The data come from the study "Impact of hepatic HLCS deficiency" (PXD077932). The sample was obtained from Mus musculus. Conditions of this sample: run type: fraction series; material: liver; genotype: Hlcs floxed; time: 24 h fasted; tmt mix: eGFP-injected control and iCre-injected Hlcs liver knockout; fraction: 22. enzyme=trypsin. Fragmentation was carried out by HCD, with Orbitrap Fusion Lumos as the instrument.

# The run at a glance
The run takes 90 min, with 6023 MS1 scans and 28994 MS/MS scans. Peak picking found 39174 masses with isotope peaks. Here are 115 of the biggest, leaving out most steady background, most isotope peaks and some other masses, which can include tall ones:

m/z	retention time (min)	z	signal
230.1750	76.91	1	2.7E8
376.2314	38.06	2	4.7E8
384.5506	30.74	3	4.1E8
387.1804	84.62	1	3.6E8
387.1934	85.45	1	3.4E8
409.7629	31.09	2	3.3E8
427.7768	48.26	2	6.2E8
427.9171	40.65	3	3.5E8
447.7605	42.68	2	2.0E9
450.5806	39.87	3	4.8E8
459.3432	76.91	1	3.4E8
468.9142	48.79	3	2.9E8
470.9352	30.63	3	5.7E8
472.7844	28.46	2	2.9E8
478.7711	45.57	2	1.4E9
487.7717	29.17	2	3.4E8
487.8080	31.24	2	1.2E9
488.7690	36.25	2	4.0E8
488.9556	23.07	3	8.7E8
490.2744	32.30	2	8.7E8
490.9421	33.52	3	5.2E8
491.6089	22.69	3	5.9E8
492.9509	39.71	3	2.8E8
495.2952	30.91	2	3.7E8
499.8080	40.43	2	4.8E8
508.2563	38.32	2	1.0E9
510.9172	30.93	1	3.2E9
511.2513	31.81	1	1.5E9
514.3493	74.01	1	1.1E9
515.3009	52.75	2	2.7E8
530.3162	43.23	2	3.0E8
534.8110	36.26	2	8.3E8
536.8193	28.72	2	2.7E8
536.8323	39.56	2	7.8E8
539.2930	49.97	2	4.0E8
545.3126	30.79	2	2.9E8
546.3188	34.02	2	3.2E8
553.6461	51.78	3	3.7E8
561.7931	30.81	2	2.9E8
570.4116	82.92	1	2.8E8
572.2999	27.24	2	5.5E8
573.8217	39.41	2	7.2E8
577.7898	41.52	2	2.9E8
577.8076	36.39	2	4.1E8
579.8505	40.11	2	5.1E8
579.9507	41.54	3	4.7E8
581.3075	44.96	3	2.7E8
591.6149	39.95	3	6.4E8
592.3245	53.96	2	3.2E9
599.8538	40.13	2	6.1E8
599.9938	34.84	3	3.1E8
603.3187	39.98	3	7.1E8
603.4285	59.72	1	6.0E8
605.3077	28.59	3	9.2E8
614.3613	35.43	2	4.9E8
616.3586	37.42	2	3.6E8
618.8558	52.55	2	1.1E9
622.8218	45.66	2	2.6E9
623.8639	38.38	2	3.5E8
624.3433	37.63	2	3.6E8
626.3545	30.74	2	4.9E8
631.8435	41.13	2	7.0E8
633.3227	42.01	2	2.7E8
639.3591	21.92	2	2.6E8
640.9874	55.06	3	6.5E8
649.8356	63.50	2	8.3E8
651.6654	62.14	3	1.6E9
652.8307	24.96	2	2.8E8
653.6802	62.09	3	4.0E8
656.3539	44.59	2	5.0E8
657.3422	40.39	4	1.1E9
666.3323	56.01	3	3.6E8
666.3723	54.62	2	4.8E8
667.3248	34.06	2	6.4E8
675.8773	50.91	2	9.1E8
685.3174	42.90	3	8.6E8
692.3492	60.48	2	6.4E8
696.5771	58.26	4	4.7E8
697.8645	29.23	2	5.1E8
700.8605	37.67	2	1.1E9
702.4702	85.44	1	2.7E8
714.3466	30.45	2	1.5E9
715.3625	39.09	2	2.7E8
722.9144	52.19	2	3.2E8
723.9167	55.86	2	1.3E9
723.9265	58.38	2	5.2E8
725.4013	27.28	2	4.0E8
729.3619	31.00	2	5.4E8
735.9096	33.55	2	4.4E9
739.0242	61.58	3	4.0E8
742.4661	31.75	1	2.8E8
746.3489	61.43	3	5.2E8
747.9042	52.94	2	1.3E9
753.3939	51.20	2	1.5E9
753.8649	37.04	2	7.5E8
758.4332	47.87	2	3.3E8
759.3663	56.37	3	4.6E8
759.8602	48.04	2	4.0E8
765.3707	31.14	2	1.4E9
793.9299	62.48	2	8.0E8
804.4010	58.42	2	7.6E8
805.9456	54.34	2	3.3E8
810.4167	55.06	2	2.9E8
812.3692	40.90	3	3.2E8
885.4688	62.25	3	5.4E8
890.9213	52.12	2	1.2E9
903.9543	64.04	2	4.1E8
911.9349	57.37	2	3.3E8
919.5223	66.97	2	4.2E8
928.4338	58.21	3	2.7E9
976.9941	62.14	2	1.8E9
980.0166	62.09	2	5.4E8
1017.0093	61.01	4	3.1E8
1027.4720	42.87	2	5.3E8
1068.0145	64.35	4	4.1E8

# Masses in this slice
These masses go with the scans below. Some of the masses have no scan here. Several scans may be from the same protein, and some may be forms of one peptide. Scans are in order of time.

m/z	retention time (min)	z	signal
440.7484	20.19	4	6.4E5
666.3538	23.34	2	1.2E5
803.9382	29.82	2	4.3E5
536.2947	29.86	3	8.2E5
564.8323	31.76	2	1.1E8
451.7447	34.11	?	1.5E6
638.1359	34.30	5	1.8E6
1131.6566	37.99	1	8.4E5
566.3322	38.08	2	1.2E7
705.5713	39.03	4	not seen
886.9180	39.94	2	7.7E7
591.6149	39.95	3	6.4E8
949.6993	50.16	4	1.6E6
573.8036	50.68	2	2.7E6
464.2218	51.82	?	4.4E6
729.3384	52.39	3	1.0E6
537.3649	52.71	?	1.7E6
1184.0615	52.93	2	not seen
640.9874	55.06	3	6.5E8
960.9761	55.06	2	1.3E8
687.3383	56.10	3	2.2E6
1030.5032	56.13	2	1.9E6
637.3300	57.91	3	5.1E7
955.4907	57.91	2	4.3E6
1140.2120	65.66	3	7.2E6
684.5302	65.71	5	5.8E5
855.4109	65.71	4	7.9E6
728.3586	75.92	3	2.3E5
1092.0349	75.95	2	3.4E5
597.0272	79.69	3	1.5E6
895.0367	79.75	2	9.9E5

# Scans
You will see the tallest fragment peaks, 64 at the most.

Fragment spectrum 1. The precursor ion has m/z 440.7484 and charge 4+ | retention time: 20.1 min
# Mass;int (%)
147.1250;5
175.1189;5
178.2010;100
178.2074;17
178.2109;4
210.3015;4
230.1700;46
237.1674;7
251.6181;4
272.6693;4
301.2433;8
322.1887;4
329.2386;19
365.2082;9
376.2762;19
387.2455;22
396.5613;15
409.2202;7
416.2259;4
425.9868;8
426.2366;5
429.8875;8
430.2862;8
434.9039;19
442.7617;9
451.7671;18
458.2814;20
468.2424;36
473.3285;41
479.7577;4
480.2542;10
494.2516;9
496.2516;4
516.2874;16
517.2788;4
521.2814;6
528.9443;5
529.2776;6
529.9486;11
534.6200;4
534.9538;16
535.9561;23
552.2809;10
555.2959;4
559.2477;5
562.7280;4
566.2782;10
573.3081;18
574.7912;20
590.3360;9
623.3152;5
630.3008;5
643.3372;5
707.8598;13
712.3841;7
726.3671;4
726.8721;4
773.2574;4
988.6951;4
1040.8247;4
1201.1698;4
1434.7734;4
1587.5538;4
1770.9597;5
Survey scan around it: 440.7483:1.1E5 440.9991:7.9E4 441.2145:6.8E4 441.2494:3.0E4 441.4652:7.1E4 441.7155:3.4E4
Peak assignments: {"376.28": "y1 +K(tmt)", "473.33": "y2 +P", "237.17": "y2^2+", "387.25": "y5^2+ +GSR", "451.77": "y6^2+ +E", "516.29": "y7^2+ +E", "396.56": "y8^3+ +R", "434.90": "y9^3+ +D", "329.24": "b1 +(tmt)-V", "458.28": "b2 +E", "573.31": "b3 +D", "365.21": "b4^2+ +R", "494.25": "b6^2+ +EE", "566.28": "b8^2+ +GS", "429.89": "b9^3+ +R", "442.76": "y6-H2O^2+", "643.34": "y9-NH3^2+", "707.86": "y10-NH3^2+", "555.30": "b3-H2O", "712.38": "b4-NH3", "301.24": "a1", "430.29": "a2", "230.17": "cleaved tag"}
Sequence: (tmt)-VEDREEGSRPK(tmt) (99%)
Protein: E3 ubiquitin-protein ligase ZNF598 (Znf598, Q80YR4)

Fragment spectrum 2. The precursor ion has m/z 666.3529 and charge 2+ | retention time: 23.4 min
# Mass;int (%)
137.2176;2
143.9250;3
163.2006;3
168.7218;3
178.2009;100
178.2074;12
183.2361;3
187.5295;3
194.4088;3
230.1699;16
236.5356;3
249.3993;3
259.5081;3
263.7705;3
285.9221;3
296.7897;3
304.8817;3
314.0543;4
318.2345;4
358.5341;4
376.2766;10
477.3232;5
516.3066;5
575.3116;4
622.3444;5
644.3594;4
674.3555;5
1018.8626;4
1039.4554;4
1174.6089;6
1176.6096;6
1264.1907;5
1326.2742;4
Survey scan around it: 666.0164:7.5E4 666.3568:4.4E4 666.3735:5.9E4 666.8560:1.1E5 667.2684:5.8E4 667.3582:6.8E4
Peak assignments: nothing assigned
Sequence: unidentified

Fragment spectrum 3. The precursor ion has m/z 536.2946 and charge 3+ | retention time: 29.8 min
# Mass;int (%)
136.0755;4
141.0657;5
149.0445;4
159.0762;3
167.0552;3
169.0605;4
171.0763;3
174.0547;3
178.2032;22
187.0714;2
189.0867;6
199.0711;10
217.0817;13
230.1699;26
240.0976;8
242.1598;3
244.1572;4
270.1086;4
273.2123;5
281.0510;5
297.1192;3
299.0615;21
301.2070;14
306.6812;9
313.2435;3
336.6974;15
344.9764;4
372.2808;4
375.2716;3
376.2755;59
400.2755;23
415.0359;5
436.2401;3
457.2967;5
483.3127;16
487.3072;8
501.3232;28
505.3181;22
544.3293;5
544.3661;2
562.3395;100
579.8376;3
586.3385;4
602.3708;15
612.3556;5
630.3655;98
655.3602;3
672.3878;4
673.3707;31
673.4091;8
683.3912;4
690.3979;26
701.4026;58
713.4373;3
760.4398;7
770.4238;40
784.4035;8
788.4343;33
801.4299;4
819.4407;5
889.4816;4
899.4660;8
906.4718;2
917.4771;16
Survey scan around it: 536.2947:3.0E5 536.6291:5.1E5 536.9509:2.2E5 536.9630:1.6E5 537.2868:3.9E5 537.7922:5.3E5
Peak assignments: {"376.28": "y1 +K(tmt)", "505.32": "y2 +E", "562.34": "y3 +G", "690.40": "y4 +Q", "819.44": "y5 +E", "906.47": "y6 +S", "301.21": "b1 +(tmt)-A", "400.28": "b2 +V", "501.32": "b3 +T", "630.37": "b4 +E", "701.40": "b5 +A", "788.43": "b6 +S", "917.48": "b7 +E", "487.31": "y2-H2O", "244.16": "y2-H2O^2+", "544.33": "y3-H2O", "672.39": "y4-H2O", "673.37": "y4-NH3", "336.70": "y4-H2O^2+", "801.43": "y5-H2O", "483.31": "b3-H2O", "612.36": "b4-H2O", "683.39": "b5-H2O", "770.42": "b6-H2O", "899.47": "b7-H2O", "273.21": "a1", "372.28": "a2", "602.37": "a4", "673.41": "a5", "760.44": "a6", "889.48": "a7", "141.07": "AS-H2O internal", "159.08": "AS internal", "169.06": "GE-H2O internal", "187.07": "GE internal", "189.09": "SE-CO internal", "199.07": "SE-H2O internal", "217.08": "SE internal", "230.17": "cleaved tag"}
Sequence: (tmt)-AVTEASEQGEK(tmt) (99%)
Protein: EH domain-binding protein 1 (Ehbp1, Q69ZW3)

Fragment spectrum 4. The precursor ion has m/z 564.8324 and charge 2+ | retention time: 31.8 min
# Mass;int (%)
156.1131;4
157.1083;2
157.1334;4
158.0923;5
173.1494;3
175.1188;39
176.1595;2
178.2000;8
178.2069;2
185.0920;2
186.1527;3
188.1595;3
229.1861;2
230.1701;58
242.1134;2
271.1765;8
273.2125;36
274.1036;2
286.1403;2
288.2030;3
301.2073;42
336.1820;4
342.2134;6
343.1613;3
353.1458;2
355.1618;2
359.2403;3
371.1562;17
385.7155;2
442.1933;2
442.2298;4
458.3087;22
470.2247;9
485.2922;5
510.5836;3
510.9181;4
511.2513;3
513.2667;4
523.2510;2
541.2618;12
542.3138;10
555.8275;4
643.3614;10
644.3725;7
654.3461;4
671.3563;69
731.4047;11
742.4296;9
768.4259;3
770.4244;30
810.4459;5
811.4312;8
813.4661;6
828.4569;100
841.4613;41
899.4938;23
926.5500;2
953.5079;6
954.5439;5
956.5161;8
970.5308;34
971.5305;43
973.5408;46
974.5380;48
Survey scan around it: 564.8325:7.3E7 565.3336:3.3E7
Peak assignments: {"175.12": "y1 +R", "288.20": "y2 +I", "359.24": "y3 +A", "458.31": "y4 +V", "644.37": "y6 +GE", "731.40": "y7 +S", "828.46": "y8 +P", "301.21": "b1 +(tmt)-A", "485.29": "b3 +PS", "542.31": "b4 +G", "671.36": "b5 +E", "770.42": "b6 +V", "841.46": "b7 +A", "954.54": "b8 +I", "157.11": "y1-H2O", "158.09": "y1-NH3", "271.18": "y2-NH3", "342.21": "y3-NH3", "810.45": "y8-H2O", "811.43": "y8-NH3", "273.21": "a1", "643.36": "a5", "742.43": "a6", "813.47": "a7", "926.55": "a8", "555.83": "parent-H2O^2+", "185.09": "PS internal", "242.11": "PSG internal", "274.10": "SGE internal", "286.14": "GEV internal", "371.16": "PSGE internal", "470.22": "PSGEV internal", "541.26": "PSGEVA internal", "230.17": "cleaved tag"}
Sequence: (tmt)-APSGEVAIR (99%)
Protein: Copine-3 (Cpne3, Q8BT60)

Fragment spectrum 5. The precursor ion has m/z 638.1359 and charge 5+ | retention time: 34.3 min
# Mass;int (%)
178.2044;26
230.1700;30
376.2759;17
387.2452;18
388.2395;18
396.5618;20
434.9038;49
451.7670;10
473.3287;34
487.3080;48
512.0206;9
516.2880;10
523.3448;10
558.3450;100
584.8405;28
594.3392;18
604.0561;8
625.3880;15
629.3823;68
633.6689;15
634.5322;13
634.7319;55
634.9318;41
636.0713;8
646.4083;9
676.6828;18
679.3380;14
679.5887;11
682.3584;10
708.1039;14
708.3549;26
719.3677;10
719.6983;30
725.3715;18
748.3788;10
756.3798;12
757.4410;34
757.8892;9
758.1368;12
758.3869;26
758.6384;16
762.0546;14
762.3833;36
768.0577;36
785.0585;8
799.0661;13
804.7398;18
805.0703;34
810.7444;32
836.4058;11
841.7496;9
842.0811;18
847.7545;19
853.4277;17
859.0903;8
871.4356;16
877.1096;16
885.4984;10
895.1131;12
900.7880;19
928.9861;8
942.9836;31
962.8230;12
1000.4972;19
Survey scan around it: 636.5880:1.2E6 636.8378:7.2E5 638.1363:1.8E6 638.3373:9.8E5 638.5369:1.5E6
Compared with scan 1, this peptide measures about 1426.68 Da heavier. Shared peaks include scan 1's y1, y2, y5^2+, y6^2+, y7^2+, y8^3+ and y9^3+.
Peak assignments: {"376.28": "y1 +K(tmt)", "473.33": "y2 +P", "387.25": "y5^2+ +GSR", "451.77": "y6^2+ +E", "516.29": "y7^2+ +E", "594.34": "y8^2+ +R", "396.56": "y8^3+", "434.90": "y9^3+ +D", "682.36": "y15^3+", "725.37": "y16^3+ +E", "768.06": "y17^3+ +Q", "810.74": "y18^3+ +Q", "877.11": "y20^3+ +AQ", "900.79": "y21^3+ +A", "962.82": "y23^3+ +SV", "388.24": "b2 +(tmt)-AS", "487.31": "b3 +V", "558.35": "b4 +A", "629.38": "b5 +A", "757.44": "b6 +Q", "885.50": "b7 +Q", "942.98": "b15^2+", "1000.50": "b16^2+ +D", "719.37": "b17^3+ +R", "762.38": "b18^3+ +E", "634.53": "parent-H2O^5+", "634.73": "parent-NH3^5+", "230.17": "cleaved tag", "634.93": "parent-NH3^5+ isotope"}
Sequence: (tmt)-ASVAAQQQEETQRVEDREEGSRPK(tmt) (99%)
Protein: E3 ubiquitin-protein ligase ZNF598 (Znf598, Q80YR4)

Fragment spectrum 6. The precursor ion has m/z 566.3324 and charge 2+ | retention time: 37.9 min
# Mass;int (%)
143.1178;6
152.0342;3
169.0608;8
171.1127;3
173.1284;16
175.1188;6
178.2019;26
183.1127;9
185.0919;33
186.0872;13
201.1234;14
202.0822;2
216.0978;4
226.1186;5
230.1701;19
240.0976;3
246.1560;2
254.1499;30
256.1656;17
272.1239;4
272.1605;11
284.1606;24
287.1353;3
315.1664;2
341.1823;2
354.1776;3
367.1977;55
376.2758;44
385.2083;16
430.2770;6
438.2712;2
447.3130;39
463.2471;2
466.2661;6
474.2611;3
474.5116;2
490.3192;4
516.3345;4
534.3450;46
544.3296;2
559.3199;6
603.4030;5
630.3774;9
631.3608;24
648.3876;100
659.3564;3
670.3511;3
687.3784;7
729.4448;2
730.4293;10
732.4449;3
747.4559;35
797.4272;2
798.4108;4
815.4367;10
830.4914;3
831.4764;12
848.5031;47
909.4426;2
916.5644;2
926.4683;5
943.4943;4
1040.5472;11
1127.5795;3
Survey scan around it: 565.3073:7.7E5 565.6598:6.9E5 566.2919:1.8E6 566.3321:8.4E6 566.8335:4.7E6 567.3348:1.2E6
Peak assignments: {"376.28": "y1 +K(tmt)", "447.31": "y2 +A", "534.35": "y3 +S", "648.39": "y4 +N", "747.46": "y5 +V", "848.50": "y6 +T", "185.09": "b2 +(ac)-AA", "284.16": "b3 +V", "385.21": "b4 +T", "516.33": "y3-H2O", "630.38": "y4-H2O", "631.36": "y4-NH3", "729.44": "y5-H2O", "730.43": "y5-NH3", "830.49": "y6-H2O", "831.48": "y6-NH3", "367.20": "b4-H2O", "466.27": "b5-H2O", "256.17": "a3", "143.12": "AV-CO internal", "171.11": "AV internal", "173.13": "VT-CO internal", "183.11": "VT-H2O internal", "201.12": "VT internal", "202.08": "NS internal", "254.15": "AVT-H2O internal", "272.16": "AVT internal", "315.17": "TVN internal", "230.17": "cleaved tag"}
Sequence: (ac)-AAVTVNSAK(tmt) (99%)
Protein: 5-formyltetrahydrofolate cyclo-ligase (Mthfs, Q9D110)

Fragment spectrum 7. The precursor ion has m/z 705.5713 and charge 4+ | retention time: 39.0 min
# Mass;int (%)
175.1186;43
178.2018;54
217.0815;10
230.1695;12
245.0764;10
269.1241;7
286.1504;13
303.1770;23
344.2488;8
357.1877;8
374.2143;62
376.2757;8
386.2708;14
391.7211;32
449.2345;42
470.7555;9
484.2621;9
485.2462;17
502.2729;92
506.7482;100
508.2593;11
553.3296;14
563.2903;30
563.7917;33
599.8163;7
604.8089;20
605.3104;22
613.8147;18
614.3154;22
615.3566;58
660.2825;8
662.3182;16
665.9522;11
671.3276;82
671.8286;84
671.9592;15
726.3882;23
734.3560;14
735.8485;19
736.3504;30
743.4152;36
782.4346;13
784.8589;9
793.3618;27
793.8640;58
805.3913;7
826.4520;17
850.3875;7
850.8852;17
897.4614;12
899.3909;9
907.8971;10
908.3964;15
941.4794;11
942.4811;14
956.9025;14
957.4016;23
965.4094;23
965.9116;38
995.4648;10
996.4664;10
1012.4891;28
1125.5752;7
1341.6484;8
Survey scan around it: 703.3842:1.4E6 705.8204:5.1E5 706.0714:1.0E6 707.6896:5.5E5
Peak assignments: {"175.12": "y1 +R", "303.18": "y2 +Q", "374.21": "y3 +A", "502.27": "y4 +Q", "615.36": "y5 +L", "743.42": "y6 +Q", "386.27": "b1 +(tmt)-R", "782.43": "b5", "391.72": "b5^2+", "897.46": "b6 +D", "449.23": "b6^2+", "1012.49": "b7 +D", "506.75": "b7^2+", "1125.58": "b8 +L", "563.29": "b8^2+", "613.81": "b9^2+ +T", "1341.65": "b10 +D", "671.33": "b10^2+", "735.85": "b11^2+ +E", "793.36": "b12^2+ +D", "850.39": "b13^2+ +N", "907.90": "b14^2+ +D", "965.41": "b15^2+ +D", "286.15": "y2-NH3", "357.19": "y3-NH3", "484.26": "y4-H2O", "485.25": "y4-NH3", "726.39": "y6-NH3", "826.45": "y7-CH4SO", "941.48": "y8-CH4SO", "553.33": "b3-NH3", "995.46": "b7-NH3", "604.81": "b9-H2O^2+", "662.32": "b10-H2O^2+", "899.39": "b14-NH3^2+", "956.90": "b15-NH3^2+", "217.08": "TD internal", "245.08": "DE internal", "230.17": "cleaved tag", "563.79": "b8^2+ isotope", "605.31": "b9-H2O^2+ isotope", "614.32": "b9^2+ isotope", "671.83": "b10^2+ isotope", "736.35": "b11^2+ isotope", "908.40": "b14^2+ isotope", "957.40": "b15-NH3^2+ isotope", "965.91": "b15^2+ isotope", "996.47": "b7-NH3 isotope"}
Sequence: (tmt)-RPSPDDDLTDEDNDDM(ox)QLQAQR (99%)
Protein: E3 ubiquitin-protein ligase NEDD4 (Nedd4, P46935)

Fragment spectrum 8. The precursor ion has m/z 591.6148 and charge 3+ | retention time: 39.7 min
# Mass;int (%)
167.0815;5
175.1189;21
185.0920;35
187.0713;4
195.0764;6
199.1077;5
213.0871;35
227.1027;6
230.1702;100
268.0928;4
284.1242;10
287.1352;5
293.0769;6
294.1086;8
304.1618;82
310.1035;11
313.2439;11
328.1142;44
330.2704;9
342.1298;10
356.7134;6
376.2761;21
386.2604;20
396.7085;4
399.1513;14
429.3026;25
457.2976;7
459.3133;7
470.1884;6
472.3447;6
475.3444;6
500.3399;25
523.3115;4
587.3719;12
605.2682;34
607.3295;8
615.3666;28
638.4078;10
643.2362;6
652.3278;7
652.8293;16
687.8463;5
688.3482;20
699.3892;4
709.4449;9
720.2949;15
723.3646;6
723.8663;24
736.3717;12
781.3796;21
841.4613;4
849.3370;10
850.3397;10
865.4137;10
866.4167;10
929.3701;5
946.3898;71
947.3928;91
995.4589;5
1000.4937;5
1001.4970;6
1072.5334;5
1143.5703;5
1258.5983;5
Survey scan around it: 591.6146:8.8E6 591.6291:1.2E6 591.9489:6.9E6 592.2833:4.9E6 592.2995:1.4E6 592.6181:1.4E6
Peak assignments: {"175.12": "y1 +R", "304.16": "y2 +E", "605.27": "y4 +WD", "720.29": "y5 +D", "849.34": "y6 +E", "946.39": "y7 +P", "652.33": "y8^2+ +K(tmt)", "687.85": "y9^2+ +A", "723.36": "y10^2+ +A", "213.09": "b2 +DP", "328.11": "b3 +D", "399.15": "b4 +A", "470.19": "b5 +A", "287.14": "y2-NH3", "929.37": "y7-NH3", "195.08": "b2-H2O", "310.10": "b3-H2O", "185.09": "a2", "284.12": "PDA internal", "342.13": "PED internal", "500.34": "AAK(tmt) internal", "615.37": "DAAK(tmt) internal", "643.24": "PEDWD internal", "699.39": "K(tmt)PED internal", "230.17": "cleaved tag", "850.34": "y6 isotope"}
Sequence: DPDAAK(tmt)PEDWDER (99%)
Protein: Calreticulin (Calr, P14211)

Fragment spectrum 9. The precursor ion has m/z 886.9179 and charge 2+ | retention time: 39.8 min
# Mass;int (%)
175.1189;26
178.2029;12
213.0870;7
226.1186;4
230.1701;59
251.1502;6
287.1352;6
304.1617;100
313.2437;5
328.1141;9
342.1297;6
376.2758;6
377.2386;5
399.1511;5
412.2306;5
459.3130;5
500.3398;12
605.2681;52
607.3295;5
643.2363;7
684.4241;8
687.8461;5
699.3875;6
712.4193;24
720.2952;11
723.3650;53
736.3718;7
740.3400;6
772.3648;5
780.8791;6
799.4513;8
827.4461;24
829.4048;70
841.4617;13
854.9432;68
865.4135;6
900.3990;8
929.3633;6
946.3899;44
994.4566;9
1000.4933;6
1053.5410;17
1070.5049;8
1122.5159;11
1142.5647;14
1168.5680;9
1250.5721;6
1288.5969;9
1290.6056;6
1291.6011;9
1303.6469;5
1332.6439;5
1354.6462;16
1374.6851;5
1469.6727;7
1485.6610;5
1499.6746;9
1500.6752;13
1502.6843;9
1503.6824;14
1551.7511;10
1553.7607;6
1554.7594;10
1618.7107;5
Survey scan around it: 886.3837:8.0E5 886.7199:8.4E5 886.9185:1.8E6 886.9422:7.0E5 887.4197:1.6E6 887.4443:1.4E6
Same neutral mass as scan 8, at another charge and at about the same time. Shared peaks include scan 8's b4, y1, y2, y4, y5, y7, y9^2+ and y10^2+.
Peak assignments: {"175.12": "y1 +R", "304.16": "y2 +E", "605.27": "y4 +WD", "720.30": "y5 +D", "946.39": "y7 +PE", "1303.65": "y8 +K(tmt)", "1374.69": "y9 +A", "687.85": "y9^2+", "723.37": "y10^2+ +A", "780.88": "y11^2+ +D", "829.40": "y12^2+ +P", "213.09": "b2 +DP", "328.11": "b3 +D", "399.15": "b4 +A", "827.45": "b6 +AK(tmt)", "1053.54": "b8 +PE", "1168.57": "b9 +D", "1354.65": "b10 +W", "1469.67": "b11 +D", "287.14": "y2-NH3", "929.36": "y7-NH3", "772.36": "y11-NH3^2+", "799.45": "a6", "342.13": "PED internal", "500.34": "AAK(tmt) internal", "643.24": "PEDWD internal", "699.39": "K(tmt)PED internal", "712.42": "PDAAK(tmt) internal", "230.17": "cleaved tag"}
Sequence: DPDAAK(tmt)PEDWDER (99%)
Protein: Calreticulin (Calr, P14211)

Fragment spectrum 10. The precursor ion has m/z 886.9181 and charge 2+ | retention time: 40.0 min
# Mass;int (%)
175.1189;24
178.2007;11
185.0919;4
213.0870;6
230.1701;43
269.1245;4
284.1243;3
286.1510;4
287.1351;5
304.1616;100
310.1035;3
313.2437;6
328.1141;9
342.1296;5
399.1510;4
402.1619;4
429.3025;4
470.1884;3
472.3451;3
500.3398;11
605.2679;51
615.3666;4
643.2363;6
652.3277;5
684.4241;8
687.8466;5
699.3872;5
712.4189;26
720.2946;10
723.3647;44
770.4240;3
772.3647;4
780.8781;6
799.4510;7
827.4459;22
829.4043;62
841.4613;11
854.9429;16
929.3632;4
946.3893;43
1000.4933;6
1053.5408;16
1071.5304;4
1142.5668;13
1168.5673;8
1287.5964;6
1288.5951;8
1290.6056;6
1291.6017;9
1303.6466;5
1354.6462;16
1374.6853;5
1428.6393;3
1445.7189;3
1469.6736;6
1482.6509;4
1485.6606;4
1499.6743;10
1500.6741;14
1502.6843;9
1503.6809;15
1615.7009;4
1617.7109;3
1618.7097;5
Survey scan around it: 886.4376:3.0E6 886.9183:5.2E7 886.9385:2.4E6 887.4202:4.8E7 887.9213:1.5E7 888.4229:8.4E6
The same precursor as scan 9 and at about the same time. The peaks in common include that scan's y5, y7, y8, y9, y9^2+, y10^2+, y11^2+ and y12^2+.
Peak assignments: {"175.12": "y1 +R", "304.16": "y2 +E", "605.27": "y4 +WD", "720.29": "y5 +D", "946.39": "y7 +PE", "1303.65": "y8 +K(tmt)", "652.33": "y8^2+", "1374.69": "y9 +A", "687.85": "y9^2+", "1445.72": "y10 +A", "723.36": "y10^2+", "780.88": "y11^2+ +D", "829.40": "y12^2+ +P", "213.09": "b2 +DP", "328.11": "b3 +D", "399.15": "b4 +A", "470.19": "b5 +A", "827.45": "b6 +K(tmt)", "1053.54": "b8 +PE", "1168.57": "b9 +D", "1354.65": "b10 +W", "1469.67": "b11 +D", "286.15": "y2-H2O", "287.14": "y2-NH3", "402.16": "y3-NH3", "929.36": "y7-NH3", "772.36": "y11-NH3^2+", "310.10": "b3-H2O", "185.09": "a2", "799.45": "a6", "284.12": "PDA internal", "342.13": "PED internal", "429.30": "AK(tmt) internal", "500.34": "AAK(tmt) internal", "615.37": "DAAK(tmt) internal", "643.24": "PEDWD internal", "699.39": "K(tmt)PED internal", "712.42": "PDAAK(tmt) internal", "230.17": "cleaved tag"}
Sequence: DPDAAK(tmt)PEDWDER (99%)
Protein: Calreticulin (Calr, P14211)

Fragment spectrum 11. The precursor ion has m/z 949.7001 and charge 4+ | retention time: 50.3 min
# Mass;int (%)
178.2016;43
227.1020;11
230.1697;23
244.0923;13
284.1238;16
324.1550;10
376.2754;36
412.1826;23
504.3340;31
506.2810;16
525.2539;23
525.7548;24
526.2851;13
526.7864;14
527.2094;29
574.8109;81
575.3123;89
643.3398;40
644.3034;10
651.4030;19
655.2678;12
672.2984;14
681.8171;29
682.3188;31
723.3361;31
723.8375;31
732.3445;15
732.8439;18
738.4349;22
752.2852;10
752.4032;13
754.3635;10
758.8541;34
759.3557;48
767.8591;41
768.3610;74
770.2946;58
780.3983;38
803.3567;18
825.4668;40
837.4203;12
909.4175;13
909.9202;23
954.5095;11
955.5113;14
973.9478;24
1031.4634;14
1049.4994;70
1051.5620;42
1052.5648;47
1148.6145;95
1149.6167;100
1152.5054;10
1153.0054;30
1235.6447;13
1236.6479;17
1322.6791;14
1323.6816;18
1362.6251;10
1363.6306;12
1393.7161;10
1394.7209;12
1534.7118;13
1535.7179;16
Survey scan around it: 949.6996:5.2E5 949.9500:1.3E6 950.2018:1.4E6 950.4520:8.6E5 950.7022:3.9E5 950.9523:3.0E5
Peak assignments: {"376.28": "y1 +K(tmt)", "504.33": "y2 +Q", "651.40": "y3 +F", "738.43": "y4 +S", "825.47": "y5 +S", "954.51": "y6 +E", "1051.56": "y7 +P", "526.29": "y7^2+", "1148.61": "y8 +P", "574.81": "y8^2+", "1235.64": "y9 +S", "1322.68": "y10 +S", "1393.72": "y11 +A", "506.28": "b2 +(tmt)-EF", "643.34": "b3 +H", "780.40": "b4 +H", "837.42": "b5 +G", "1049.50": "b7 +PD", "525.25": "b7^2+", "1362.63": "b10 +PTD", "681.82": "b10^2+", "732.34": "b11^2+ +T", "1534.71": "b12 +A", "767.86": "b12^2+", "909.42": "b15^2+ +PGE", "1152.51": "b19^2+", "723.34": "b11-H2O^2+", "758.85": "b12-H2O^2+", "752.40": "a4", "227.10": "PE internal", "244.09": "QD internal", "284.12": "PGE internal", "324.16": "PPE internal", "412.18": "PGEQ internal", "527.21": "PGEQD internal", "655.27": "PGEQDQ internal", "230.17": "cleaved tag", "525.75": "b7^2+ isotope", "526.79": "y7^2+ isotope", "575.31": "y8^2+ isotope", "682.32": "b10^2+ isotope", "723.84": "b11-H2O^2+ isotope", "732.84": "b11^2+ isotope", "759.36": "b12-H2O^2+ isotope", "768.36": "b12^2+ isotope", "909.92": "b15^2+ isotope", "1052.56": "y7 isotope", "1149.62": "y8 isotope", "1236.65": "y9 isotope", "1323.68": "y10 isotope", "1363.63": "b10 isotope", "1394.72": "y11 isotope", "1535.72": "b12 isotope"}
Sequence: (tmt)-EFHHGPDPTDTAPGEQDQDVASSPPESSFQK(tmt) (99%)
Protein: Endoplasmic reticulum resident protein 44 (Erp44, Q9D1Q6)

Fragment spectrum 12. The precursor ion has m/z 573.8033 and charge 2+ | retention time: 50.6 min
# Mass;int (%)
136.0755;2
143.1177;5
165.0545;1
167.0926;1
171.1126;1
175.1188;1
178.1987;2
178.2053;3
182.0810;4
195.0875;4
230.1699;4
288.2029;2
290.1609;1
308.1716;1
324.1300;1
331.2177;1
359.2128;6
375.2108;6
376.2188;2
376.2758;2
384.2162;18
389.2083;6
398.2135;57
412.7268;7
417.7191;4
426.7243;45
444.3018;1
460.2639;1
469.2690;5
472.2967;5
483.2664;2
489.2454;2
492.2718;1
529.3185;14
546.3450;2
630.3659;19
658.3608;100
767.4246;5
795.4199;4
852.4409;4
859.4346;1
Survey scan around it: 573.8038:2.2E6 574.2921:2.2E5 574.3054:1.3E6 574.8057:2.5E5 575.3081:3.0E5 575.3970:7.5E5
Peak assignments: {"182.08": "y1 +Y", "489.25": "y4 +HGL", "359.21": "b1 +(tmt)-E", "472.30": "b2 +L", "529.32": "b3 +G", "658.36": "b4 +E", "795.42": "b5 +H", "398.21": "b5^2+", "852.44": "b6 +G", "426.72": "b6^2+", "483.27": "b7^2+ +L", "389.21": "b5-H2O^2+", "417.72": "b6-H2O^2+", "331.22": "a1", "444.30": "a2", "630.37": "a4", "767.42": "a5", "143.12": "LG-CO internal", "167.09": "HG-CO internal", "171.11": "LG internal", "195.09": "HG internal", "308.17": "HGL internal", "324.13": "GEH internal", "136.08": "imm Y", "230.17": "cleaved tag"}
Sequence: (tmt)-ELGEHGLY (99%)
Protein: Aldehyde dehydrogenase 1A1 (Aldh1a1, P24549) (or a close relative)

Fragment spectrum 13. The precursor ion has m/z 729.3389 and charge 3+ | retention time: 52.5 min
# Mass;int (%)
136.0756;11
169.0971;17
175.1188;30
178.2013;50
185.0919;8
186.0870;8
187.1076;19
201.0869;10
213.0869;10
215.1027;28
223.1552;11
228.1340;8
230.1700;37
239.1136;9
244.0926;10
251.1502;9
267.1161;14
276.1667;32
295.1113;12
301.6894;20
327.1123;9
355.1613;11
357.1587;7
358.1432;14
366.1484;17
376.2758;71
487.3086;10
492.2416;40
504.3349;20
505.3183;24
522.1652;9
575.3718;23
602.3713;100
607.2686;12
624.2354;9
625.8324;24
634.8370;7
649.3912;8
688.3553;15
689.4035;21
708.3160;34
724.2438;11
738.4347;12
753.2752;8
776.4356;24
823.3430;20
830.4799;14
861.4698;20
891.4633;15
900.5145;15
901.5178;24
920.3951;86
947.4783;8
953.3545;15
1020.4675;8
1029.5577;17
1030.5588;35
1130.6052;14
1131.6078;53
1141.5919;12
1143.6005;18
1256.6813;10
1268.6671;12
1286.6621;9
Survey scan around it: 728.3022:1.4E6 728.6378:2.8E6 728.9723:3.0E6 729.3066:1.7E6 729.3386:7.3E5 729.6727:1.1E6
Peak assignments: {"376.28": "y1 +K(tmt)", "505.32": "y2 +E", "602.37": "y3 +P", "301.69": "y3^2+", "689.40": "y4 +S", "776.44": "y5 +S", "891.46": "y6 +D", "295.11": "b2 +M(ox)F", "366.15": "b3 +A", "624.24": "b5 +EE", "753.28": "b6 +E", "953.35": "b8 +AE", "487.31": "y2-H2O", "267.12": "a2", "230.17": "cleaved tag"}
Sequence: M(ox)FAEEEAELTQDSSPEK(tmt) (99%)
Protein: Nucleotide exchange factor SIL1 (Sil1, Q9EPK6)

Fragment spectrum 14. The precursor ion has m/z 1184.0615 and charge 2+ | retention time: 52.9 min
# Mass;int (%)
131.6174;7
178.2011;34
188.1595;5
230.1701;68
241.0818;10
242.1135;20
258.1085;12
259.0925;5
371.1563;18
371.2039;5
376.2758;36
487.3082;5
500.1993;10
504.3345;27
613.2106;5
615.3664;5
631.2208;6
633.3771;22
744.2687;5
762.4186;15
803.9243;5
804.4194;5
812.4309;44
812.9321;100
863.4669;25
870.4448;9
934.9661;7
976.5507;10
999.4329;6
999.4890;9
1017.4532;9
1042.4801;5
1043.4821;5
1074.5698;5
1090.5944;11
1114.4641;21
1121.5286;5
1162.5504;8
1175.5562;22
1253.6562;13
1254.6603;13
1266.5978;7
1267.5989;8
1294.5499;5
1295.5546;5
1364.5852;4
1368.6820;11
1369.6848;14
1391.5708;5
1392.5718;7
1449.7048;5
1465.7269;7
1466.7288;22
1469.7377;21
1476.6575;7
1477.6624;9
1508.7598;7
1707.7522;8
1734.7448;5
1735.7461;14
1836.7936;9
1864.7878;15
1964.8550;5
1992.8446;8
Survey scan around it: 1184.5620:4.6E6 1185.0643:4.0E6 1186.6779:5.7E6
Peak assignments: {"376.28": "y1 +K(tmt)", "504.33": "y2 +Q", "633.38": "y3 +E", "762.42": "y4 +E", "863.47": "y5 +T", "976.55": "y6 +L", "1090.59": "y7 +N", "1253.66": "y8 +Y", "1368.68": "y9 +D", "812.43": "y11^2+ +VR", "242.11": "b2 +(ac)-AQ", "371.16": "b3 +E", "500.20": "b4 +E", "744.27": "b6 +ED", "999.43": "b8 +VR", "1114.46": "b9 +D", "1391.57": "b11 +YN", "1734.74": "b14 +LTE", "487.31": "y2-NH3", "615.37": "y3-H2O", "803.92": "y11-NH3^2+", "1175.56": "parent-NH3^2+", "371.20": "DVR internal", "230.17": "cleaved tag", "804.42": "y11-NH3^2+ isotope", "1254.66": "y8 isotope", "1369.68": "y9 isotope", "1392.57": "b11 isotope"}
Sequence: (ac)-AQEEEDVRDYNLTEEQK(tmt) (99%)
Protein: Protein archease (Zbtb8os, Q505B7)

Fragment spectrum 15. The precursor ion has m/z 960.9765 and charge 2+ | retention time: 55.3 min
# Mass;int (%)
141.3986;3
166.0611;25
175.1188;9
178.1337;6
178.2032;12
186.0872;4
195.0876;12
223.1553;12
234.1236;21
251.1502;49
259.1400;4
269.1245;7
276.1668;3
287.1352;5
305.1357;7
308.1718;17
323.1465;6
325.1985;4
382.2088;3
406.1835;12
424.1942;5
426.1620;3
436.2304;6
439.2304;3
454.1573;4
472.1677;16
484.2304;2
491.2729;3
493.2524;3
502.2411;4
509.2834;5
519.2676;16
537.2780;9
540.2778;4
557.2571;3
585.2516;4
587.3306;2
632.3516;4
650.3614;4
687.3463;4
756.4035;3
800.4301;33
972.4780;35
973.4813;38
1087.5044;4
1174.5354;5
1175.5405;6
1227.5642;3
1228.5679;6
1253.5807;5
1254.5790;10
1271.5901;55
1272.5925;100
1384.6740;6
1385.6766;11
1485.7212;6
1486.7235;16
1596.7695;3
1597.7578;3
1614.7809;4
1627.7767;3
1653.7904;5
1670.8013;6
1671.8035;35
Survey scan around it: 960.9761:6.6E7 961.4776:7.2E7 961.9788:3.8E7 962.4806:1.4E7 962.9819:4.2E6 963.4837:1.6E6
Peak assignments: {"175.12": "y1 +R", "276.17": "y2 +T", "439.23": "y3 +Y", "540.28": "y4 +T", "687.35": "y5 +F", "800.43": "y6 +I", "972.48": "y8 +GD", "1087.50": "y9 +D", "1174.54": "y10 +S", "1271.59": "y11 +P", "1384.67": "y12 +I", "1485.72": "y13 +T", "1670.80": "y15 +GQ", "251.15": "b2 +IH", "308.17": "b3 +G", "436.23": "b4 +Q", "537.28": "b5 +T", "650.36": "b6 +I", "259.14": "y2-NH3", "1253.58": "y11-H2O", "519.27": "b5-H2O", "632.35": "b6-H2O", "1627.78": "b15-H2O", "223.16": "a2", "509.28": "a5", "186.09": "GQ internal", "195.09": "HG internal", "269.12": "GQT-H2O internal", "287.14": "GQT internal", "323.15": "HGQ internal", "424.19": "HGQT internal", "472.17": "PSDGD internal", "585.25": "PSDGDI internal", "973.48": "y8 isotope", "1175.54": "y10 isotope"}
Sequence: IHGQTIPSDGDIFTYTR (99%)
Protein: Aldehyde dehydrogenase 1A1 (Aldh1a1, P24549)

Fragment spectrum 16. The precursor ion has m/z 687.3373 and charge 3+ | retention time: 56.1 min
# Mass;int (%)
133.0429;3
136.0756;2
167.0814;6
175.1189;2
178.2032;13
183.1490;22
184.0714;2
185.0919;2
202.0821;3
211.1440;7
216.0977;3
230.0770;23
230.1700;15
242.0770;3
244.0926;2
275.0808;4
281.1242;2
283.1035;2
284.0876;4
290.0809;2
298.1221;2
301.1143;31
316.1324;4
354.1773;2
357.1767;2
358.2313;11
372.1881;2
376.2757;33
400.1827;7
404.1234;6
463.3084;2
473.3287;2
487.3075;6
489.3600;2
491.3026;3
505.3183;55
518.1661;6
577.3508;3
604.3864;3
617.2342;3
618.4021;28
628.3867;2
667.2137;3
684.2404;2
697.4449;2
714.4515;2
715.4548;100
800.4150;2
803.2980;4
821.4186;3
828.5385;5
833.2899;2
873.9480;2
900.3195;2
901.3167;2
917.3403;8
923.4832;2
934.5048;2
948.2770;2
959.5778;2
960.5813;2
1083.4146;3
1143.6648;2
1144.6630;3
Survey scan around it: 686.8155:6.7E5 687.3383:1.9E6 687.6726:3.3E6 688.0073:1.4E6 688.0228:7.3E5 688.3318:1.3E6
Peak assignments: {"376.28": "y1 +K(tmt)", "505.32": "y2 +E", "618.40": "y3 +I", "715.45": "y4 +P", "358.23": "y4^2+", "828.54": "y5 +I", "959.58": "y6 +M", "1143.66": "y8 +PS", "230.08": "b2 +ND", "301.11": "b3 +A", "400.18": "b4 +V", "803.30": "b8", "917.34": "b9 +N", "487.31": "y2-H2O", "697.44": "y4-H2O", "283.10": "b3-H2O", "284.09": "b3-NH3", "900.32": "b9-NH3", "1083.41": "b11-H2O", "202.08": "a2", "372.19": "a4", "167.08": "PS-H2O internal", "183.15": "IP-CO internal", "185.09": "PS internal", "211.14": "IP internal", "216.10": "EN-CO internal", "244.09": "EN internal", "275.08": "GGC(cam) internal", "290.08": "C(cam)E internal", "298.12": "PSM-H2O internal", "316.13": "PSM internal", "404.12": "C(cam)EN internal", "133.04": "imm C(cam)", "230.17": "cleaved tag", "901.32": "b9-NH3 isotope"}
Sequence: NDAVGGC(cam)ENPSMIPIEK(tmt) (99%)
Protein: Peroxisomal succinyl-coenzyme A thioesterase (Acot4, Q8BWN8)

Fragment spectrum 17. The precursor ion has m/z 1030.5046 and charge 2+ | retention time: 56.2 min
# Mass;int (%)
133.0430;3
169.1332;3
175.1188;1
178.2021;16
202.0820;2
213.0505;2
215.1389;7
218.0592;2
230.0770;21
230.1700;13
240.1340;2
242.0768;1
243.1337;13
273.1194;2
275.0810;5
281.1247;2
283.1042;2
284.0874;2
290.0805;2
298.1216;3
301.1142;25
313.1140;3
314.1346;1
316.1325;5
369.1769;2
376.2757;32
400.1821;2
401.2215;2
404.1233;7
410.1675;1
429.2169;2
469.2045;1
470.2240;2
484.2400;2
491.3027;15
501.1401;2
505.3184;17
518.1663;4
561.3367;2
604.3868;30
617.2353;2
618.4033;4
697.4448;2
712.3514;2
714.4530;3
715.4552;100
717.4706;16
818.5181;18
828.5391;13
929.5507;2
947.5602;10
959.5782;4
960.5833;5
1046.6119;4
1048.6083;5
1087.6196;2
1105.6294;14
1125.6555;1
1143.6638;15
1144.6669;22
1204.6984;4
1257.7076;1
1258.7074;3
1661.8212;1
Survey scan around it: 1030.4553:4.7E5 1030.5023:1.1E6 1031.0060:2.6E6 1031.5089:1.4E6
Same neutral mass as scan 16, at another charge and at about the same time. Recurring here: scan 16's b4, y1, y2, y3, y4, y5, y6 and y8.
Peak assignments: {"376.28": "y1 +K(tmt)", "505.32": "y2 +E", "618.40": "y3 +I", "715.46": "y4 +P", "828.54": "y5 +I", "959.58": "y6 +M", "1046.61": "y7 +S", "1143.66": "y8 +P", "1257.71": "y9 +N", "230.08": "b2 +ND", "301.11": "b3 +A", "400.18": "b4 +V", "697.44": "y4-H2O", "1125.66": "y8-H2O", "213.05": "b2-NH3", "283.10": "b3-H2O", "284.09": "b3-NH3", "202.08": "a2", "273.12": "a3", "215.14": "IE-CO internal", "218.06": "GC(cam) internal", "243.13": "IE internal", "275.08": "GGC(cam) internal", "290.08": "C(cam)E internal", "298.12": "PSM-H2O internal", "316.13": "PSM internal", "404.12": "C(cam)EN internal", "429.22": "PSMI internal", "133.04": "imm C(cam)", "230.17": "cleaved tag", "960.58": "y6 isotope"}
Sequence: NDAVGGC(cam)ENPSMIPIEK(tmt) (99%)
Protein: Peroxisomal succinyl-coenzyme A thioesterase (Acot4, Q8BWN8)

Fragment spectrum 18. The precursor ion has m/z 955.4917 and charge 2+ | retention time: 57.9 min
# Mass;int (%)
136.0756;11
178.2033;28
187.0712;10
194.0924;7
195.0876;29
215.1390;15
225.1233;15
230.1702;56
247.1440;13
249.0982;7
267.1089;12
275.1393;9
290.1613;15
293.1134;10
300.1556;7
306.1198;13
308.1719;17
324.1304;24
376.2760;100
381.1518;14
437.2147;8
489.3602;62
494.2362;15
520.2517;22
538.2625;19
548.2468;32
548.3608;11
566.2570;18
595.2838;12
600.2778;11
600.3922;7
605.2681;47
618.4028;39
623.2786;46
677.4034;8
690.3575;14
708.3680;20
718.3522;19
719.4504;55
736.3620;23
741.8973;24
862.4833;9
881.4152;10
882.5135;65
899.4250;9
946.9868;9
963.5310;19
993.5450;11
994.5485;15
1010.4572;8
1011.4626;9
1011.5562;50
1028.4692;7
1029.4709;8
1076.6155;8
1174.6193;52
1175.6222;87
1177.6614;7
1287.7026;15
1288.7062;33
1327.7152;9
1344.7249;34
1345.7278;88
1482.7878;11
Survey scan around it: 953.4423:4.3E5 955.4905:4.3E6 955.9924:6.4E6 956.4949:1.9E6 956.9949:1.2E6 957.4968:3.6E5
Peak assignments: {"376.28": "y1 +K(tmt)", "489.36": "y2 +L", "618.40": "y3 +E", "719.45": "y4 +T", "882.51": "y5 +Y", "1011.56": "y6 +E", "1174.62": "y7 +Y", "1287.70": "y8 +L", "1344.72": "y9 +G", "300.16": "b3 +ELG", "566.26": "b5 +EH", "623.28": "b6 +G", "736.36": "b7 +L", "899.43": "b8 +Y", "1028.47": "b9 +E", "600.39": "y3-H2O", "993.55": "y6-H2O", "225.12": "b2-H2O", "548.25": "b5-H2O", "605.27": "b6-H2O", "718.35": "b7-H2O", "881.42": "b8-H2O", "1010.46": "b9-H2O", "215.14": "a2", "538.26": "a5", "595.28": "a6", "708.37": "a7", "946.99": "parent-NH3^2+", "187.07": "GE internal", "195.09": "HG internal", "249.10": "EH-H2O internal", "267.11": "EH internal", "293.11": "YE internal", "306.12": "GEH-H2O internal", "308.17": "HGL internal", "324.13": "GEH internal", "381.15": "GEHG internal", "437.21": "LGEH internal", "136.08": "imm Y", "230.17": "cleaved tag", "1011.46": "b9-H2O isotope", "1029.47": "b9 isotope"}
Sequence: ELGEHGLYEYTELK(tmt) (99%)
Protein: Aldehyde dehydrogenase 1A1 (Aldh1a1, P24549) (or a close relative)

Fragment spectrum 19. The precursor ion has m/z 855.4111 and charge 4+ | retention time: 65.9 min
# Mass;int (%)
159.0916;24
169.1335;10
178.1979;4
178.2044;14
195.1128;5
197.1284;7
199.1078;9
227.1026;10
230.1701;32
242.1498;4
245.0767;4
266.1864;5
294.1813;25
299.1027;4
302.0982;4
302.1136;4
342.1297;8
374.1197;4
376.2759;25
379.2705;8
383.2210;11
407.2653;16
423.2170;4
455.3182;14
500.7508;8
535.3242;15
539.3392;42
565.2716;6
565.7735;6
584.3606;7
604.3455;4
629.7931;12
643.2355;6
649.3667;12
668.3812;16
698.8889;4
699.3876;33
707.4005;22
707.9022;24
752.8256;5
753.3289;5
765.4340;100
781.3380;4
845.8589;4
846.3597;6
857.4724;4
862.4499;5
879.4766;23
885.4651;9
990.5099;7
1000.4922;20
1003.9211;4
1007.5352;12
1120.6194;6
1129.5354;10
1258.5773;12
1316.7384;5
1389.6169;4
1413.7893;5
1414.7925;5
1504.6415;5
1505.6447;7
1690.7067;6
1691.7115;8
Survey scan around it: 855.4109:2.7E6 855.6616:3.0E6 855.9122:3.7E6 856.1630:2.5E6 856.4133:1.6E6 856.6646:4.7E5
Peak assignments: {"376.28": "y1 +K(tmt)", "539.34": "y2 +Y", "668.38": "y3 +E", "765.43": "y4 +P", "383.22": "y4^2+", "879.48": "y5 +N", "1007.54": "y6 +Q", "1120.62": "y7 +I", "1316.74": "y9 +PV", "1413.79": "y10 +P", "707.40": "y10^2+", "455.32": "b2 +K(tmt)P", "584.36": "b3 +E", "699.39": "b4 +D", "885.47": "b5 +W", "1000.49": "b6 +D", "500.75": "b6^2+", "1129.54": "b7 +E", "565.27": "b7^2+", "1258.58": "b8 +E", "629.79": "b8^2+", "1389.62": "b9 +M", "1504.64": "b10 +D", "752.83": "b10^2+", "781.34": "b11^2+ +G", "1690.71": "b12 +E", "845.86": "b12^2+", "862.45": "y5-NH3", "990.51": "y6-NH3", "698.89": "y10-NH3^2+", "857.47": "a5", "169.13": "PV-CO internal", "195.11": "PP internal", "197.13": "PV internal", "199.11": "PE-CO internal", "227.10": "PE internal", "242.15": "IQ internal", "245.08": "ED internal", "294.18": "PPV internal", "302.10": "DGE internal", "302.11": "DW internal", "342.13": "PED internal", "374.12": "DEE internal", "407.27": "PPVI internal", "535.32": "PPVIQ internal", "643.24": "PEDWD internal", "649.37": "PPVIQN internal", "159.09": "imm W", "230.17": "cleaved tag", "565.77": "b7^2+ isotope", "707.90": "y10^2+ isotope", "753.33": "b10^2+ isotope", "846.36": "b12^2+ isotope", "1414.79": "y10 isotope", "1505.64": "b10 isotope", "1691.71": "b12 isotope"}
Sequence: K(tmt)PEDWDEEMDGEWEPPVIQNPEYK(tmt) (95%)
Protein: Calreticulin (Calr, P14211)

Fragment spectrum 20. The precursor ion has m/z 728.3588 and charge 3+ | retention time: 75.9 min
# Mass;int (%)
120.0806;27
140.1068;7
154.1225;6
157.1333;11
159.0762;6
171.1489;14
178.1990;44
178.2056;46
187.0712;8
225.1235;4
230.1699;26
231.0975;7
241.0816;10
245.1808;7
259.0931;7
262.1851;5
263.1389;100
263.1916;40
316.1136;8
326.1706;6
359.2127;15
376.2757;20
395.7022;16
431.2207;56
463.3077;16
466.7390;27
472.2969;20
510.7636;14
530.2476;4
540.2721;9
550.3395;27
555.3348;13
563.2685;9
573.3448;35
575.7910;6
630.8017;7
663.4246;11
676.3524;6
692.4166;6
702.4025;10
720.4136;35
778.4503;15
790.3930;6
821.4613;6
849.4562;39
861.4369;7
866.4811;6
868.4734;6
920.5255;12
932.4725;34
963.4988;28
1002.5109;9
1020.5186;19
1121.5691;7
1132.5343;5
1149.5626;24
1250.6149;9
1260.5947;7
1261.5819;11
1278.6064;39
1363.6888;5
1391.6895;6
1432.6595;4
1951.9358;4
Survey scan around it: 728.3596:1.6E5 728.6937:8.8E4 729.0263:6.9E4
Peak assignments: {"263.14": "y2 +PF", "359.21": "b1 +(tmt)-E", "472.30": "b2 +I", "573.34": "b3 +T", "720.41": "b4 +F", "849.46": "b5 +E", "963.50": "b6 +N", "1020.52": "b7 +G", "1149.56": "b8 +E", "1278.61": "b9 +E", "1391.69": "b10 +L", "555.33": "b3-H2O", "702.40": "b4-H2O", "1002.51": "b7-H2O", "1132.53": "b8-NH3", "1260.59": "b9-H2O", "1261.58": "b9-NH3", "692.42": "a4", "821.46": "a5", "1121.57": "a8", "1250.61": "a9", "1363.69": "a10", "159.08": "GE-CO internal", "187.07": "GE internal", "231.10": "TE internal", "241.08": "EE-H2O internal", "259.09": "EE internal", "316.11": "GEE internal", "120.08": "imm F", "230.17": "cleaved tag"}
Sequence: (tmt)-EITFENGEELTEEGLPF (99%)
Protein: Endoplasmic reticulum resident protein 44 (Erp44, Q9D1Q6)

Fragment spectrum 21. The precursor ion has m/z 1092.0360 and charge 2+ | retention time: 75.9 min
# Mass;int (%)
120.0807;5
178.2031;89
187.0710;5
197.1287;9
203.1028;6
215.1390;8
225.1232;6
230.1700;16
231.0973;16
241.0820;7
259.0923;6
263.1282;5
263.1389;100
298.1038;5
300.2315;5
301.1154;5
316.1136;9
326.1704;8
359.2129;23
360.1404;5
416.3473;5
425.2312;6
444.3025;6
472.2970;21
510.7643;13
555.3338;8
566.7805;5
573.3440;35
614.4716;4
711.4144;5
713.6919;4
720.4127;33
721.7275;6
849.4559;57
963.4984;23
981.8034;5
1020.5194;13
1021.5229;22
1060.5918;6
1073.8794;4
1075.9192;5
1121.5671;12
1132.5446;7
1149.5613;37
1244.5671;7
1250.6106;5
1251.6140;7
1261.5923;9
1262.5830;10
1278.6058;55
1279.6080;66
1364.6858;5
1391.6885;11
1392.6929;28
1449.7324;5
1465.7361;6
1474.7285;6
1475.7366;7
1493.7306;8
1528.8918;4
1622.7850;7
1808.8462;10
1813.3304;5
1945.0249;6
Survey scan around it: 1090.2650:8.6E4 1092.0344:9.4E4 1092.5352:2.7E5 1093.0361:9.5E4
Same neutral mass as scan 20, at another charge and at about the same time. The peaks in common include that scan's b4, b5, b6, b7, b8, b9, b10 and y2.
Peak assignments: {"263.14": "y2 +PF", "359.21": "b1 +(tmt)-E", "472.30": "b2 +I", "573.34": "b3 +T", "720.41": "b4 +F", "849.46": "b5 +E", "963.50": "b6 +N", "1020.52": "b7 +G", "1149.56": "b8 +E", "1278.61": "b9 +E", "1391.69": "b10 +L", "555.33": "b3-H2O", "1132.54": "b8-NH3", "1474.73": "b11-H2O", "444.30": "a2", "1121.57": "a8", "1250.61": "a9", "187.07": "GE internal", "197.13": "IT-H2O internal", "203.10": "TE-CO internal", "215.14": "IT internal", "231.10": "TE internal", "241.08": "EE-H2O internal", "259.09": "EE internal", "298.10": "GEE-H2O internal", "301.12": "ENG internal", "316.11": "GEE internal", "360.14": "TEE internal", "120.08": "imm F", "230.17": "cleaved tag", "1251.61": "a9 isotope", "1279.61": "b9 isotope", "1475.74": "b11-H2O isotope"}
Sequence: (tmt)-EITFENGEELTEEGLPF (99%)
Protein: Endoplasmic reticulum resident protein 44 (Erp44, Q9D1Q6)

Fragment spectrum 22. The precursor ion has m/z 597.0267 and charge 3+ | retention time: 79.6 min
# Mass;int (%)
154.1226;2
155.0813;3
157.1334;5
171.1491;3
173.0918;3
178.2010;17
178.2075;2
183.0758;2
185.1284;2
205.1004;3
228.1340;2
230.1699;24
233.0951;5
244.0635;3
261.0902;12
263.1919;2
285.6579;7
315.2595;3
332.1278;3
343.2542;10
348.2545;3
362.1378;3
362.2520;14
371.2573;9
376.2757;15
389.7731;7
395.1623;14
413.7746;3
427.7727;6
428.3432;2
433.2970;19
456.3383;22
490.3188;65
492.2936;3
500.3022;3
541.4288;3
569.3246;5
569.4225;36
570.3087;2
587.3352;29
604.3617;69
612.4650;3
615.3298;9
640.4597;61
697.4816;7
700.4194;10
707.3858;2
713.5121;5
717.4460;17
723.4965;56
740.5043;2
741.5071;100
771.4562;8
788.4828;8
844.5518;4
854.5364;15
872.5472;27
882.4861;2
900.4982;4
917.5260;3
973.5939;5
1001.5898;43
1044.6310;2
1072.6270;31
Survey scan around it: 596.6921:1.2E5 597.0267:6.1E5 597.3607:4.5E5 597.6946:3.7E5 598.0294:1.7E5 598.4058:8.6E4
Peak assignments: {"376.28": "y1 +K(tmt)", "433.30": "y2 +G", "490.32": "y3 +G", "604.36": "y4 +N", "717.45": "y5 +L", "788.48": "y6 +A", "917.53": "y7 +E", "343.25": "b1 +(tmt)-L", "456.34": "b2 +L", "569.42": "b3 +L", "640.46": "b4 +A", "741.51": "b5 +T", "872.55": "b6 +M", "1001.59": "b7 +E", "1072.63": "b8 +A", "587.34": "y4-NH3", "700.42": "y5-NH3", "771.46": "y6-NH3", "900.50": "y7-NH3", "723.50": "b5-H2O", "854.54": "b6-H2O", "315.26": "a1", "428.34": "a2", "541.43": "a3", "612.47": "a4", "713.51": "a5", "844.55": "a6", "973.59": "a7", "1044.63": "a8", "155.08": "AT-H2O internal", "157.13": "LA-CO internal", "173.09": "AT internal", "185.13": "LA internal", "205.10": "TM-CO internal", "228.13": "LN internal", "233.10": "TM internal", "261.09": "ME internal", "332.13": "MEA internal", "362.14": "TME internal", "230.17": "cleaved tag"}
Sequence: (tmt)-LLLATMEALNGGK(tmt) (99%)
Protein: Aldehyde dehydrogenase 1A1 (Aldh1a1, P24549)

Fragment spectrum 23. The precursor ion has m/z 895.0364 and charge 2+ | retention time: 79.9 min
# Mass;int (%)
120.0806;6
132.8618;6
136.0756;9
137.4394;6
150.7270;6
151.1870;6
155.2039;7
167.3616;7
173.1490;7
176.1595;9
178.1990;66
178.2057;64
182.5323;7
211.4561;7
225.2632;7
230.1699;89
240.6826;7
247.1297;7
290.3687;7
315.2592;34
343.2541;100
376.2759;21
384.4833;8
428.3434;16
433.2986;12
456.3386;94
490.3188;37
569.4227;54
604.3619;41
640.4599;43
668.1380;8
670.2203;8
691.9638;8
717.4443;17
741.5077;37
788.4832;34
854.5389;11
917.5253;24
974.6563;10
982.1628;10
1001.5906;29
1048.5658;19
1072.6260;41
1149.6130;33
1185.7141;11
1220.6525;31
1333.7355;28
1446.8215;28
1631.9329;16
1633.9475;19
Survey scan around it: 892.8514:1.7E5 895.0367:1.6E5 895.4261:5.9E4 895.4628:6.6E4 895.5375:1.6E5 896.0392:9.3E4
The same neutral mass as scan 22, at another charge and at about the same time. The peaks in common include scan 22's b8, y1, y2, y3, y4, y5, y6 and y7.
Peak assignments: {"376.28": "y1 +K(tmt)", "433.30": "y2 +G", "490.32": "y3 +G", "604.36": "y4 +N", "717.44": "y5 +L", "788.48": "y6 +A", "917.53": "y7 +E", "1048.57": "y8 +M", "1149.61": "y9 +T", "1220.65": "y10 +A", "1333.74": "y11 +L", "1446.82": "y12 +L", "343.25": "b1 +(tmt)-L", "456.34": "b2 +L", "569.42": "b3 +L", "640.46": "b4 +A", "741.51": "b5 +T", "1001.59": "b7 +ME", "1072.63": "b8 +A", "1185.71": "b9 +L", "854.54": "b6-H2O", "315.26": "a1", "428.34": "a2", "230.17": "cleaved tag"}
Sequence: (tmt)-LLLATMEALNGGK(tmt) (99%)
Protein: Aldehyde dehydrogenase 1A1 (Aldh1a1, P24549)

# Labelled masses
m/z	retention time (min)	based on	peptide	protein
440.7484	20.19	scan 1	(tmt)-VEDREEGSRPK(tmt)	Znf598
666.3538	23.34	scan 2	no label	-
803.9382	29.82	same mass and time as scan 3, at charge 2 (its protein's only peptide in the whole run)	(tmt)-AVTEASEQGEK(tmt)	Ehbp1 (rests on one peptide)
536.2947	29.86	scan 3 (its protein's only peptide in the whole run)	(tmt)-AVTEASEQGEK(tmt)	Ehbp1 (rests on one peptide)
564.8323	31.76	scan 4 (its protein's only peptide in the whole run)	(tmt)-APSGEVAIR	Cpne3 (rests on one peptide)
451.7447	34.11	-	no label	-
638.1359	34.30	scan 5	(tmt)-ASVAAQQQEETQRVEDREEGSRPK(tmt)	Znf598
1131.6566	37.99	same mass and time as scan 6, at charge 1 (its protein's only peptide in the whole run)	(ac)-AAVTVNSAK(tmt)	Mthfs (rests on one peptide)
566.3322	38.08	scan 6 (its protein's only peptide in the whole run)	(ac)-AAVTVNSAK(tmt)	Mthfs (rests on one peptide)
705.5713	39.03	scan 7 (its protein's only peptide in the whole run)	(tmt)-RPSPDDDLTDEDNDDM(ox)QLQAQR	Nedd4 (rests on one peptide)
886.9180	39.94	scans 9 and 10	DPDAAK(tmt)PEDWDER	Calr
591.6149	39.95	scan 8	DPDAAK(tmt)PEDWDER	Calr
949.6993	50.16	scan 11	(tmt)-EFHHGPDPTDTAPGEQDQDVASSPPESSFQK(tmt)	Erp44
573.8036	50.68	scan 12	(tmt)-ELGEHGLY	Aldh1a1 (or a close relative)
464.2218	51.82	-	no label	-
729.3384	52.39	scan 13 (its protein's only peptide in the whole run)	M(ox)FAEEEAELTQDSSPEK(tmt)	Sil1 (rests on one peptide)
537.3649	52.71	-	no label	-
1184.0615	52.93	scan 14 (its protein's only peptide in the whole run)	(ac)-AQEEEDVRDYNLTEEQK(tmt)	Zbtb8os (rests on one peptide)
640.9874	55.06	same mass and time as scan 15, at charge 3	IHGQTIPSDGDIFTYTR	Aldh1a1
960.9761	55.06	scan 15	IHGQTIPSDGDIFTYTR	Aldh1a1
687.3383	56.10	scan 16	NDAVGGC(cam)ENPSMIPIEK(tmt)	Acot4
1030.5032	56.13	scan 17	NDAVGGC(cam)ENPSMIPIEK(tmt)	Acot4
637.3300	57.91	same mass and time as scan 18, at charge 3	ELGEHGLYEYTELK(tmt)	Aldh1a1 (or a close relative)
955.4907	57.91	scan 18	ELGEHGLYEYTELK(tmt)	Aldh1a1 (or a close relative)
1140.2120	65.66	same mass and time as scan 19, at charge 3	K(tmt)PEDWDEEMDGEWEPPVIQNPEYK(tmt)	Calr
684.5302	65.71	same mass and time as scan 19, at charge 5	K(tmt)PEDWDEEMDGEWEPPVIQNPEYK(tmt)	Calr
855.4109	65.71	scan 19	K(tmt)PEDWDEEMDGEWEPPVIQNPEYK(tmt)	Calr
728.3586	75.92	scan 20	(tmt)-EITFENGEELTEEGLPF	Erp44
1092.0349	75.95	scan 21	(tmt)-EITFENGEELTEEGLPF	Erp44
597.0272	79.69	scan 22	(tmt)-LLLATMEALNGGK(tmt)	Aldh1a1
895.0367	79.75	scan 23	(tmt)-LLLATMEALNGGK(tmt)	Aldh1a1

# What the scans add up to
- Scans 1 and 5: 2 peptides of E3 ubiquitin-protein ligase ZNF598 (Znf598, Q80YR4). These scans cover residues 349-372 of its 908 residues.
- Scans 8, 9, 10 and 19: 2 peptides of Calreticulin (Calr, P14211). These scans cover residues 210-222 and 249-272 of its 416 residues.
- Scans 11, 20 and 21: 2 peptides of Endoplasmic reticulum resident protein 44 (Erp44, Q9D1Q6). These scans cover residues 247-263 and 359-389 of its 406 residues.
- Scans 12, 15, 18, 22 and 23: 4 peptides of Aldehyde dehydrogenase 1A1 (Aldh1a1, P24549). These scans cover residues 101-113, 140-156 and 477-490 of its 501 residues. 2 of the peptides could also come from a close relative.